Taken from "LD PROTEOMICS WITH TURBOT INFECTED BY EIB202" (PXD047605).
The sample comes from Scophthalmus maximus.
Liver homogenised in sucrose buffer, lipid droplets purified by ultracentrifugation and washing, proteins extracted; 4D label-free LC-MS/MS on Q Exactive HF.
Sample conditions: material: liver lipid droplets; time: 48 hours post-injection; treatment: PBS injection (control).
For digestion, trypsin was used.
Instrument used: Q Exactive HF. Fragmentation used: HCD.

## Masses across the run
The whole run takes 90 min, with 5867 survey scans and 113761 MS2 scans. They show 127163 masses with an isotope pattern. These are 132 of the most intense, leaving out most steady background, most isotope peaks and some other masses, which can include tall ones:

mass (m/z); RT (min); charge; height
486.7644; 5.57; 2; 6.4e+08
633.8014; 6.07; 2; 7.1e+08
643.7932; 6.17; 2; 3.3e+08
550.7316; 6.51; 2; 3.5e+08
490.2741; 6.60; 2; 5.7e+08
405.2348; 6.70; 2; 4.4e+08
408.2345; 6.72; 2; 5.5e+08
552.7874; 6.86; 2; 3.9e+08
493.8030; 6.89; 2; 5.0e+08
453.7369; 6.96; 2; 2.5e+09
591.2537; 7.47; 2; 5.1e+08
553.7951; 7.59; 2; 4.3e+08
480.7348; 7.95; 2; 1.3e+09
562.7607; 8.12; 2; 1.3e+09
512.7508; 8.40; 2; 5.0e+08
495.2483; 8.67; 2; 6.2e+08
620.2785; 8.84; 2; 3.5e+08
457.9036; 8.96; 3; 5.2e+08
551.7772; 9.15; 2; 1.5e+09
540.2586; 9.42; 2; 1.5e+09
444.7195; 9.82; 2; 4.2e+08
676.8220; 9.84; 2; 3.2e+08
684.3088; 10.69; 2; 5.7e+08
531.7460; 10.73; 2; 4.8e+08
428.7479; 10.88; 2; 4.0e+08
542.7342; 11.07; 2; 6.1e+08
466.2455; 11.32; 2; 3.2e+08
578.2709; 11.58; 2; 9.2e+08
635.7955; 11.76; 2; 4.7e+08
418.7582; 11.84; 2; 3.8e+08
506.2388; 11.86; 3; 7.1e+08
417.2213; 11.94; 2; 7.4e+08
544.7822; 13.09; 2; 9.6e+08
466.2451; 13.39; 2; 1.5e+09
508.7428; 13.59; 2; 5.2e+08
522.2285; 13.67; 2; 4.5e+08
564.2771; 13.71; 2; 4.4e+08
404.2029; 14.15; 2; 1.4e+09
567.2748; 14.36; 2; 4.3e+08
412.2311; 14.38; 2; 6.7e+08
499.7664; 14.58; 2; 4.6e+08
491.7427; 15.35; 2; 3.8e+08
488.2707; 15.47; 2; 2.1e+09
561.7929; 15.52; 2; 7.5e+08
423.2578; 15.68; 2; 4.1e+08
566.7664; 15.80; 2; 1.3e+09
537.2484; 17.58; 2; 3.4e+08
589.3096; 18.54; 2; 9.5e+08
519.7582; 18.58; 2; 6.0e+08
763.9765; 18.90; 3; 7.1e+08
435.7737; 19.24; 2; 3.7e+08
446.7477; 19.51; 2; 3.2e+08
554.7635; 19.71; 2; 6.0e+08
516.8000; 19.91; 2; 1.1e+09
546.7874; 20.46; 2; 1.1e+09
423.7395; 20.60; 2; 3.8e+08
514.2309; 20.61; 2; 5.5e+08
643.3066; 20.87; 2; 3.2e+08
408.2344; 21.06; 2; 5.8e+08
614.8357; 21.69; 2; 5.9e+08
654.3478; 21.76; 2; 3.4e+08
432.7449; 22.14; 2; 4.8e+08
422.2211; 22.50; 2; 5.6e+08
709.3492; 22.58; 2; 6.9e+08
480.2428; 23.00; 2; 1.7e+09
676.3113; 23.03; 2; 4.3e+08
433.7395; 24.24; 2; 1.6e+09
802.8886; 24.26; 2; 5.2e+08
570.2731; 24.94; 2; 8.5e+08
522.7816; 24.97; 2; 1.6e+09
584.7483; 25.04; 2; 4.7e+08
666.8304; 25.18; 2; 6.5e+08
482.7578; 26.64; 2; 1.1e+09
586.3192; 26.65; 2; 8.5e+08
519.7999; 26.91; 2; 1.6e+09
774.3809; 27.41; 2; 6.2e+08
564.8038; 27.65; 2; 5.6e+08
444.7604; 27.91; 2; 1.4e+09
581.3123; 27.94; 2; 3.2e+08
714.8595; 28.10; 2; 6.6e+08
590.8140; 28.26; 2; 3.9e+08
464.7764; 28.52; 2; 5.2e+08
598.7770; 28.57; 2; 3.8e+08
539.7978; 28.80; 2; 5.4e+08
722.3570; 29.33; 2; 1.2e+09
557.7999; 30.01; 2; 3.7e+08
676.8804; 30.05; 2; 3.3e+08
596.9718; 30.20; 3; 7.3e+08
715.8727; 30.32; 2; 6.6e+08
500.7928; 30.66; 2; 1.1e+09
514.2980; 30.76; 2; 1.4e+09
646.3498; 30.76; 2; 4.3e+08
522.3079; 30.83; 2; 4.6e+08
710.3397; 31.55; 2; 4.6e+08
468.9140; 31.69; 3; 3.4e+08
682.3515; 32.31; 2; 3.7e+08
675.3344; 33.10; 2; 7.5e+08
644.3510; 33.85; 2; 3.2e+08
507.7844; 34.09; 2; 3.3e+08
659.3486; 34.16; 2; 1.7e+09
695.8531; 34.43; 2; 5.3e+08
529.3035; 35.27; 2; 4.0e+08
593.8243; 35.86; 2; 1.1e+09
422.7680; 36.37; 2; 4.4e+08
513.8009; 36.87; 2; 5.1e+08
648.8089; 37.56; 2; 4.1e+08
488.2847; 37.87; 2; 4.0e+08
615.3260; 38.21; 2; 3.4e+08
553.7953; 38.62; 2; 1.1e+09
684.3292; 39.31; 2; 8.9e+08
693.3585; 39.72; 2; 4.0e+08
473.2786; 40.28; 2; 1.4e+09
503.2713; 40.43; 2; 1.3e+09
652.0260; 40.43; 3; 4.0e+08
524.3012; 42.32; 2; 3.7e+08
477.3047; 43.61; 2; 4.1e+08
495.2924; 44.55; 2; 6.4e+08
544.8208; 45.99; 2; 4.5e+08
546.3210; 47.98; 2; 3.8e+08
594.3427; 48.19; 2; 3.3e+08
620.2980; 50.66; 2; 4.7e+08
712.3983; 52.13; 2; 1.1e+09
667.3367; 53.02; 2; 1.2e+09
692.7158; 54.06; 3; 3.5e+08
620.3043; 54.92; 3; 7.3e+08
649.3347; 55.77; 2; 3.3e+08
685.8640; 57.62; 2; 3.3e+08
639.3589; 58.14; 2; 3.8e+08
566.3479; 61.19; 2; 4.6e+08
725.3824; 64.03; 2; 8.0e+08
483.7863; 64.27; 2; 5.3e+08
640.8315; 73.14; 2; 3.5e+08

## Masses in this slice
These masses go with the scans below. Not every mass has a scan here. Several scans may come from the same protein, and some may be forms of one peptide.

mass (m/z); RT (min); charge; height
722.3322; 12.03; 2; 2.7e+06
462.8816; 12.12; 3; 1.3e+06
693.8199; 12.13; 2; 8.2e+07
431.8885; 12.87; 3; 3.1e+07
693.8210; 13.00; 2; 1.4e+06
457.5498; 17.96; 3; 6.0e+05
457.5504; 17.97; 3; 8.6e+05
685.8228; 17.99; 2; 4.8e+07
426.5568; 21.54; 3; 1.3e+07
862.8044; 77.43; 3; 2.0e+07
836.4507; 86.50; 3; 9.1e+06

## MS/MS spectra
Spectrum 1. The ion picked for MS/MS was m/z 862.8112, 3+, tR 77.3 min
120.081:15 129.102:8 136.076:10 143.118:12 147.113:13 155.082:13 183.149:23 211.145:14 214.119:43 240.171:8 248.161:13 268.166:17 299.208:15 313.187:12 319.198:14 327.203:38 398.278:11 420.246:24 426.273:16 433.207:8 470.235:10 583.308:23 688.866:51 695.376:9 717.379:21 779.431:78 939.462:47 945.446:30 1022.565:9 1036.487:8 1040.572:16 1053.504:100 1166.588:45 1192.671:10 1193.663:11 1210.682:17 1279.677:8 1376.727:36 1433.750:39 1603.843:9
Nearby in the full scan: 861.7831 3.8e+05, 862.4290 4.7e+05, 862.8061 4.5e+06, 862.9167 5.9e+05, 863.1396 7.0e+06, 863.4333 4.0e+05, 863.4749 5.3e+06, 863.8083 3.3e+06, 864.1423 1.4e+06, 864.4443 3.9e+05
Annotation: 129.102 (y1-H2O), 136.076 (Imm-Y), 147.113 (y1), 155.082 (GP internal), 183.149 (PL-CO internal), 211.145 (PL internal), 214.119 (b3), 248.161 (y2), 268.166 (LGP internal), 299.208 (a4), 319.198 (y3), 327.203 (b4), 398.278 (a5), 420.246 (y4), 426.273 (b5), 470.235 (y8++), 583.308 (y5), 688.866 (y12++), 695.376 (b8-NH3), 717.379 (y13++), 779.431 (y7), 939.462 (y8), 1022.565 (b12-H2O), 1036.487 (y9-NH3), 1040.572 (b12), 1053.504 (y9), 1166.588 (y10), 1192.671 (b14-H2O), 1193.663 (b14-NH3), 1210.682 (b14), 1279.677 (y11), 1376.727 (y12), 1433.750 (y13), 1603.843 (y15)
Sequence: GGVIVNTASLAGLGPLLNC(+57.02)PVYTATK [90%]
Protein: 15-hydroxyprostaglandin dehydrogenase [NAD(+)] (zgc:56585, A0A2U9B7U9)

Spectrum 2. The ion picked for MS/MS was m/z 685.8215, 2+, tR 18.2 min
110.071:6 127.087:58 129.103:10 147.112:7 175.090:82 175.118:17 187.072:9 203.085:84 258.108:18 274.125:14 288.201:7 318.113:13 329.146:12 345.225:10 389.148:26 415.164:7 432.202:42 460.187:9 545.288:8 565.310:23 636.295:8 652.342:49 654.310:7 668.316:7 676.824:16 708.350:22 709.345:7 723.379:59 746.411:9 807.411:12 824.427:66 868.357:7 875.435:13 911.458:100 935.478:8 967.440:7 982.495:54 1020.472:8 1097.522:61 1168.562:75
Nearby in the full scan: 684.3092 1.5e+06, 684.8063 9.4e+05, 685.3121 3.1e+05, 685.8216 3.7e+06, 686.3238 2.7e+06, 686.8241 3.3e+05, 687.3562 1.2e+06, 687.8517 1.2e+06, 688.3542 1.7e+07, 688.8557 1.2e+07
Annotation: 175.090 (a2), 175.118 (y1), 187.072 (AD internal), 203.085 (b2), 258.108 (ADA internal), 274.125 (b3), 288.201 (y2), 318.113 (MAD internal), 345.225 (y3), 389.148 (b4), 460.187 (b5), 565.310 (y5), 652.342 (y6), 676.824 (precursor-H2O++), 723.379 (y7), 824.427 (y8), 911.458 (y9), 982.495 (y10), 1097.522 (y11), 1168.562 (y12)
Sequence: AMADASTASGYGIR [99%]
Protein: 15-hydroxyprostaglandin dehydrogenase [NAD(+)] (zgc:56585, A0A2U9B7U9)

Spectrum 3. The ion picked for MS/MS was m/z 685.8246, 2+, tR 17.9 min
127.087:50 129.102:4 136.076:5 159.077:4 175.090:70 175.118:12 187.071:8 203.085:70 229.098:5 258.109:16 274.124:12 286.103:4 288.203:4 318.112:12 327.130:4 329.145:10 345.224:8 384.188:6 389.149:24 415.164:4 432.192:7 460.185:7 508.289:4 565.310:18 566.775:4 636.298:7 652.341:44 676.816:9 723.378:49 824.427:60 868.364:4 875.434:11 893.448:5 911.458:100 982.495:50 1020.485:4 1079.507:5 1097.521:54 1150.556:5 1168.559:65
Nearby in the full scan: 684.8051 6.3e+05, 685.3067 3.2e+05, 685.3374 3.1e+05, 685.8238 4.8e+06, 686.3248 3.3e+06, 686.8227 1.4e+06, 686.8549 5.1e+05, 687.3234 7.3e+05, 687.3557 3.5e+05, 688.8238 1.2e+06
Same precursor as scan 2 and at about the same time. Recurring here: that scan's y5, y6, y7, y8, y9, y10, y11 and y12.
Annotation: 136.076 (Imm-Y), 159.077 (AS internal), 175.090 (a2), 175.118 (y1), 187.071 (AD internal), 203.085 (b2), 258.109 (ADA internal), 274.124 (b3), 288.203 (y2), 318.112 (MAD internal), 345.224 (y3), 389.149 (b4), 432.192 (a5), 460.185 (b5), 508.289 (y4), 565.310 (y5), 652.341 (y6), 676.816 (precursor-H2O++), 723.378 (y7), 824.427 (y8), 893.448 (y9-H2O), 911.458 (y9), 982.495 (y10), 1079.507 (y11-H2O), 1097.521 (y11), 1150.556 (y12-H2O), 1168.559 (y12)
Sequence: AMADASTASGYGIR [99%]
Protein: 15-hydroxyprostaglandin dehydrogenase [NAD(+)] (zgc:56585, A0A2U9B7U9)

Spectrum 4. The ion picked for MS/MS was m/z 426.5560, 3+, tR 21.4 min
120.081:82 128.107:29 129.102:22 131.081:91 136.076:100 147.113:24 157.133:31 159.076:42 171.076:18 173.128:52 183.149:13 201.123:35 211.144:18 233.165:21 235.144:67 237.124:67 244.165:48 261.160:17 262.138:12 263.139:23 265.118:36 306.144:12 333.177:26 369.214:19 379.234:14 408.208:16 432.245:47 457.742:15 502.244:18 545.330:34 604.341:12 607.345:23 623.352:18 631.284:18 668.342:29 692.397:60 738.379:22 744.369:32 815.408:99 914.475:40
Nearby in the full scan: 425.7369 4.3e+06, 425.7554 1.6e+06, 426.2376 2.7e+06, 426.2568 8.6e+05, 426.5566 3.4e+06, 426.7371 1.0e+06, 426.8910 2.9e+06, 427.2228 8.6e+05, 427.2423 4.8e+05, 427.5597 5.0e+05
Annotation: 129.102 (y1-H2O), 136.076 (Imm-Y), 147.113 (y1), 173.128 (a2), 201.123 (b2), 408.208 (y7++), 457.742 (y8++), 502.244 (y4), 631.284 (y5), 744.369 (y6), 815.408 (y7), 914.475 (y8)
Sequence: VTYVALEHMSK [99%]
Protein: 15-hydroxyprostaglandin dehydrogenase [NAD(+)] (zgc:56585, A0A2U9B7U9)

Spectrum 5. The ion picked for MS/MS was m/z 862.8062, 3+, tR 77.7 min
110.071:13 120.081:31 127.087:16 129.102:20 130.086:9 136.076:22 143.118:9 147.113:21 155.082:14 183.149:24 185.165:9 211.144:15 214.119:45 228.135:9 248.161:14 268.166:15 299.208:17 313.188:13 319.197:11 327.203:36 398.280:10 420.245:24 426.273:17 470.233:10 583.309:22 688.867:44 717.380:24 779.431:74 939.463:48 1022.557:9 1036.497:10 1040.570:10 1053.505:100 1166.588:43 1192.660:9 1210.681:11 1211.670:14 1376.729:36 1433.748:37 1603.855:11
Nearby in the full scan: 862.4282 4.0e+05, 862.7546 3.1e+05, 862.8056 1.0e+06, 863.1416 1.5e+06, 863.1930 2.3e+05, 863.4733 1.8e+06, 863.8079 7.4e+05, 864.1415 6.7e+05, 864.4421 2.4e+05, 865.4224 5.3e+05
The same precursor as scan 1 and at about the same time. Shared peaks include scan 1's y8++, y9, y10, y12, y12++, y13, y13++ and y15.
Annotation: 127.087 (GP-CO internal), 129.102 (y1-H2O), 130.086 (y1-NH3), 136.076 (Imm-Y), 147.113 (y1), 155.082 (GP internal), 183.149 (PL-CO internal), 211.144 (PL internal), 214.119 (b3), 228.135 (LN internal), 248.161 (y2), 268.166 (LGP internal), 299.208 (a4), 319.197 (y3), 327.203 (b4), 398.280 (a5), 420.245 (y4), 426.273 (b5), 470.233 (y8++), 583.309 (y5), 688.867 (y12++), 717.380 (y13++), 779.431 (y7), 939.463 (y8), 1022.557 (b12-H2O), 1040.570 (b12), 1053.505 (y9), 1166.588 (y10), 1192.660 (b14-H2O), 1210.681 (b14), 1376.729 (y12), 1433.748 (y13), 1603.855 (y15)
Sequence: GGVIVNTASLAGLGPLLNC(+57.02)PVYTATK [99%]
Protein: 15-hydroxyprostaglandin dehydrogenase [NAD(+)] (zgc:56585, A0A2U9B7U9)

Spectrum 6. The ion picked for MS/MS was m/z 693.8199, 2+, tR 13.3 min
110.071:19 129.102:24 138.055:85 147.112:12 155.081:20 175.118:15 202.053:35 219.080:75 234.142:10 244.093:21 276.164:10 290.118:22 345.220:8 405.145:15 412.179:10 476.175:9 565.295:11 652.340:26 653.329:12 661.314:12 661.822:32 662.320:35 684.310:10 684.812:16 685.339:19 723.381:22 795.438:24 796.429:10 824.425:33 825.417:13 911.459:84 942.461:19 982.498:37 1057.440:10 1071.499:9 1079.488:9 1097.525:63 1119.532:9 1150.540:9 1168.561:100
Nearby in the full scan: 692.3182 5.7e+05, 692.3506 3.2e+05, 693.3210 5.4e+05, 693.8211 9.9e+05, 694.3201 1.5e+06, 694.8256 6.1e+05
Compared with scan 3, the neutral mass is about 15.99 Da heavier. Recurring here: that scan's y3, y6, y7, y8, y9, y10, y11 and y12. Shifted by that mass: that scan's b2 to 219.080, b3 to 290.118, b4 to 405.145, b5 to 476.175.
Annotation: 155.081 (b2-CH4SO), 175.118 (y1), 219.080 (b2), 290.118 (b3), 345.220 (y3), 405.145 (b4), 476.175 (b5), 652.340 (y6), 661.822 (precursor-CH4SO++), 662.320 (precursor-CH4SO++ isotope), 684.812 (precursor-H2O++), 723.381 (y7), 824.425 (y8), 911.459 (y9), 982.498 (y10), 1097.525 (y11), 1150.540 (y12-H2O), 1168.561 (y12)
Sequence: AM(+15.99)ADASTASGYGIR [99%]
Protein: 15-hydroxyprostaglandin dehydrogenase [NAD(+)] (zgc:56585, A0A2U9B7U9)

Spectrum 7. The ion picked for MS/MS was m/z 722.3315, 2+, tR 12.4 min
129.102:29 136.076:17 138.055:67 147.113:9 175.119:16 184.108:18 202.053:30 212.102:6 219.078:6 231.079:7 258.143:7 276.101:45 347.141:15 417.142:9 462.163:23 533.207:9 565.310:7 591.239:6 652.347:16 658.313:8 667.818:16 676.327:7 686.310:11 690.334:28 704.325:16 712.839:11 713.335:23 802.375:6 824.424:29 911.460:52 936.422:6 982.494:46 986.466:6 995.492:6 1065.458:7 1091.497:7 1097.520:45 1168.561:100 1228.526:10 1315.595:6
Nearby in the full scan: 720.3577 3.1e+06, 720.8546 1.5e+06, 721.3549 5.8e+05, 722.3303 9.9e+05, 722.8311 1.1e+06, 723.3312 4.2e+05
Compared with scan 6, this peptide measures about 57.02 Da heavier. Recurring here: that scan's y1, y6, y8, y9, y10, y11 and y12. Shifted by that mass: scan 6's b2 to 276.101, b3 to 347.141, b4 to 462.163, b5 to 533.207.
Annotation: 136.076 (Imm-Y), 175.119 (y1), 212.102 (b2-CH4SO), 219.078 (M(+15.99)A internal), 276.101 (b2), 347.141 (b3), 462.163 (b4), 533.207 (b5), 565.310 (y5), 652.347 (y6), 658.313 (y13++), 690.334 (precursor-CH4SO++), 713.335 (precursor-H2O++), 824.424 (y8), 911.460 (y9), 982.494 (y10), 1097.520 (y11), 1168.561 (y12), 1315.595 (y13)
Sequence: (+57.02)-AM(+15.99)ADASTASGYGIR [85%]
Protein: 15-hydroxyprostaglandin dehydrogenase [NAD(+)] (zgc:56585, A0A2U9B7U9)

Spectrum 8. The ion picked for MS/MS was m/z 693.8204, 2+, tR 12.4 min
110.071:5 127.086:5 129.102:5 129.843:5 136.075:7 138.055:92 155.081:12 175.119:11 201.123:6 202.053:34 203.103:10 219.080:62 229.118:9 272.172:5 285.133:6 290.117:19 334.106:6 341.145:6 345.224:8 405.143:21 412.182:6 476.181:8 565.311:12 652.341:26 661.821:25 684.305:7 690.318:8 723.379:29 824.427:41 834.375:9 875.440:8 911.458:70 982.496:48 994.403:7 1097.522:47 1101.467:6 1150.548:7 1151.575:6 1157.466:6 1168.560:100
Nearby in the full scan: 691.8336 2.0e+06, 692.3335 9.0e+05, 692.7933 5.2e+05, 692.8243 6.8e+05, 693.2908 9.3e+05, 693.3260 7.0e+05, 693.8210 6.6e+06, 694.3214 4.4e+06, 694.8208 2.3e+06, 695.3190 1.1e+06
Same precursor as scan 6. The peaks in common include that scan's y3, y6, y7, y8, y9, y10, y11 and y12.
Annotation: 136.075 (Imm-Y), 155.081 (b2-CH4SO), 175.119 (y1), 219.080 (b2), 290.117 (b3), 334.106 (M(+15.99)AD internal), 341.145 (b4-CH4SO), 345.224 (y3), 405.143 (b4), 412.182 (b5-CH4SO), 476.181 (b5), 565.311 (y5), 652.341 (y6), 661.821 (precursor-CH4SO++), 723.379 (y7), 824.427 (y8), 911.458 (y9), 982.496 (y10), 1097.522 (y11), 1150.548 (y12-H2O), 1168.560 (y12)
Sequence: AM(+15.99)ADASTASGYGIR [99%]
Protein: 15-hydroxyprostaglandin dehydrogenase [NAD(+)] (zgc:56585, A0A2U9B7U9)

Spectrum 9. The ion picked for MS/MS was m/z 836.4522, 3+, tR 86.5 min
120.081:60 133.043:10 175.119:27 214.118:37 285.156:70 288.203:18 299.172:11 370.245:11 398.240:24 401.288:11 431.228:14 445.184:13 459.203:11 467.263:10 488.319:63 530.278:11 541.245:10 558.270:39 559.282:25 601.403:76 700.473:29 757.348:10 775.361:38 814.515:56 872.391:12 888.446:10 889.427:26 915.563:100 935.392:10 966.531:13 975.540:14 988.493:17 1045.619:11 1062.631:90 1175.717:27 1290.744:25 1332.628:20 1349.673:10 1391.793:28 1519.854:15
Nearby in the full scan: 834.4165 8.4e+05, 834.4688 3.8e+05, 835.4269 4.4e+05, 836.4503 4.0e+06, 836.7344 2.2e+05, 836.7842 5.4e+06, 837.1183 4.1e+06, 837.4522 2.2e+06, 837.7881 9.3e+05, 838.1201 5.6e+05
Annotation: 120.081 (Imm-F), 133.043 (Imm-C(cam)), 175.119 (y1), 214.118 (b2), 285.156 (b3), 288.203 (y2), 299.172 (NAL internal), 370.245 (a4), 398.240 (b4), 401.288 (y3), 431.228 (PSFV internal), 459.203 (NALC(+57.02) internal), 488.319 (y4), 530.278 (a5), 541.245 (b5-NH3), 558.270 (b5), 601.403 (y5), 700.473 (y6), 814.515 (y7), 872.391 (b8-NH3), 889.427 (b8), 915.563 (y8), 966.531 (y17-H2O++), 975.540 (y17++), 988.493 (b9), 1062.631 (y9), 1175.717 (y10), 1290.744 (y11), 1332.628 (b12), 1391.793 (y12), 1519.854 (y13)
Sequence: VNALC(+57.02)PSFVQTDLFTNVLSILR [99%]
Protein: 15-hydroxyprostaglandin dehydrogenase [NAD(+)] (zgc:56585, A0A2U9B7U9)

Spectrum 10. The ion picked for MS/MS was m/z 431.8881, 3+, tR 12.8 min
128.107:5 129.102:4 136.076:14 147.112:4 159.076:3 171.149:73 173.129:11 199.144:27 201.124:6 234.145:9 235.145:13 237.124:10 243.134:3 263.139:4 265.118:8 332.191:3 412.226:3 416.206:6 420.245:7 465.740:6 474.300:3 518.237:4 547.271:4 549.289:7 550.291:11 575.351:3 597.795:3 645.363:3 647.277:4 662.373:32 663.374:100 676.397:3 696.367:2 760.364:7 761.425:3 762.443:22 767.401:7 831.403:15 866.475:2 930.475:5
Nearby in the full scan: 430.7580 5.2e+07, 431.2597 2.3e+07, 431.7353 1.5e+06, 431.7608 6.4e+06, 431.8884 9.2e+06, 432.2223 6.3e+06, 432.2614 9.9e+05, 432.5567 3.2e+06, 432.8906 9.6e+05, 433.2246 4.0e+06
Against scan 4, this peptide measures about 16.00 Da heavier. The peaks in common include scan 4's b2 and y1. Moved by the same mass, divided by the ion's charge: that scan's y4 to 518.237, y5 to 647.277, y6 to 760.364, y7 to 831.403, y7++ to 416.206.
Annotation: 129.102 (y1-H2O), 136.076 (Imm-Y), 147.112 (y1), 173.129 (a2), 201.124 (b2), 234.145 (y2), 416.206 (y7++), 465.740 (y8++), 518.237 (y4), 547.271 (y9++), 597.795 (y10++), 647.277 (y5), 696.367 (y6-CH4SO), 760.364 (y6), 767.401 (y7-CH4SO), 831.403 (y7), 866.475 (y8-CH4SO), 930.475 (y8)
Sequence: VTYVALEHM(+15.99)SK [99%]
Protein: 15-hydroxyprostaglandin dehydrogenase [NAD(+)] (zgc:56585, A0A2U9B7U9)

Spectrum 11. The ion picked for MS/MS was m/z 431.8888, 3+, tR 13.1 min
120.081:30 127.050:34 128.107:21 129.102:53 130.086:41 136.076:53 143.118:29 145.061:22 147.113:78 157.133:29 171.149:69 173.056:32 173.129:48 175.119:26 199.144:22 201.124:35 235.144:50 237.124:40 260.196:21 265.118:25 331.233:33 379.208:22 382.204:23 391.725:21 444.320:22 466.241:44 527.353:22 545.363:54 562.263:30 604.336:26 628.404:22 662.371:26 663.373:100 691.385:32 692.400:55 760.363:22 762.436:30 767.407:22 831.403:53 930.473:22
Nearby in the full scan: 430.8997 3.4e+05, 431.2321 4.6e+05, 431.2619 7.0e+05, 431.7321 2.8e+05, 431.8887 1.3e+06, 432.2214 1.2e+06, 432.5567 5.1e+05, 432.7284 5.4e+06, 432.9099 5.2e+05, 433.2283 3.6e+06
The same precursor as scan 10 and at about the same time. The peaks in common include scan 10's b2, y1, y6, y7 and y8.
Annotation: 129.102 (y1-H2O), 130.086 (y1-NH3), 136.076 (Imm-Y), 147.113 (y1), 173.129 (a2), 201.124 (b2), 760.363 (y6), 767.407 (y7-CH4SO), 831.403 (y7), 930.473 (y8)
Sequence: VTYVALEHM(+15.99)SK [99%]
Protein: 15-hydroxyprostaglandin dehydrogenase [NAD(+)] (zgc:56585, A0A2U9B7U9)
Apparently also in the isolation window: GDM(+15.99)TLAIK [z=2] - 173.056 (b2), 260.196 (y2), 331.233 (y3), 444.320 (y4), 545.363 (y5), 692.400 (y6)

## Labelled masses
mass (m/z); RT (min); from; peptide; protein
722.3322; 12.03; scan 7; (+57.02)-AM(+15.99)ADASTASGYGIR; 15-hydroxyprostaglandin dehydrogenase [NAD(+)] (A0A2U9B7U9)
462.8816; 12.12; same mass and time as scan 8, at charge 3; AM(+15.99)ADASTASGYGIR; 15-hydroxyprostaglandin dehydrogenase [NAD(+)] (A0A2U9B7U9)
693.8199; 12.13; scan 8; AM(+15.99)ADASTASGYGIR; 15-hydroxyprostaglandin dehydrogenase [NAD(+)] (A0A2U9B7U9)
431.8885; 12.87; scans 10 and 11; VTYVALEHM(+15.99)SK; 15-hydroxyprostaglandin dehydrogenase [NAD(+)] (A0A2U9B7U9)
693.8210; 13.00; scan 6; AM(+15.99)ADASTASGYGIR; 15-hydroxyprostaglandin dehydrogenase [NAD(+)] (A0A2U9B7U9)
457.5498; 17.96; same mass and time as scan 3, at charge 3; AMADASTASGYGIR; 15-hydroxyprostaglandin dehydrogenase [NAD(+)] (A0A2U9B7U9)
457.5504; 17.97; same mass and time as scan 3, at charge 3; AMADASTASGYGIR; 15-hydroxyprostaglandin dehydrogenase [NAD(+)] (A0A2U9B7U9)
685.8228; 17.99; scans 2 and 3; AMADASTASGYGIR; 15-hydroxyprostaglandin dehydrogenase [NAD(+)] (A0A2U9B7U9)
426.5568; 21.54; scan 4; VTYVALEHMSK; 15-hydroxyprostaglandin dehydrogenase [NAD(+)] (A0A2U9B7U9)
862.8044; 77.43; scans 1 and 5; GGVIVNTASLAGLGPLLNC(+57.02)PVYTATK; 15-hydroxyprostaglandin dehydrogenase [NAD(+)] (A0A2U9B7U9)
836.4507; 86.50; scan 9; VNALC(+57.02)PSFVQTDLFTNVLSILR; 15-hydroxyprostaglandin dehydrogenase [NAD(+)] (A0A2U9B7U9)

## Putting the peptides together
- Scans 1, 2, 3, 4, 5, 6, 7, 8, 9, 10 and 11: 4 peptides of 15-hydroxyprostaglandin dehydrogenase [NAD(+)] (zgc:56585, A0A2U9B7U9). These scans cover residues 114-124, 130-155 and 164-199 of its 258 residues.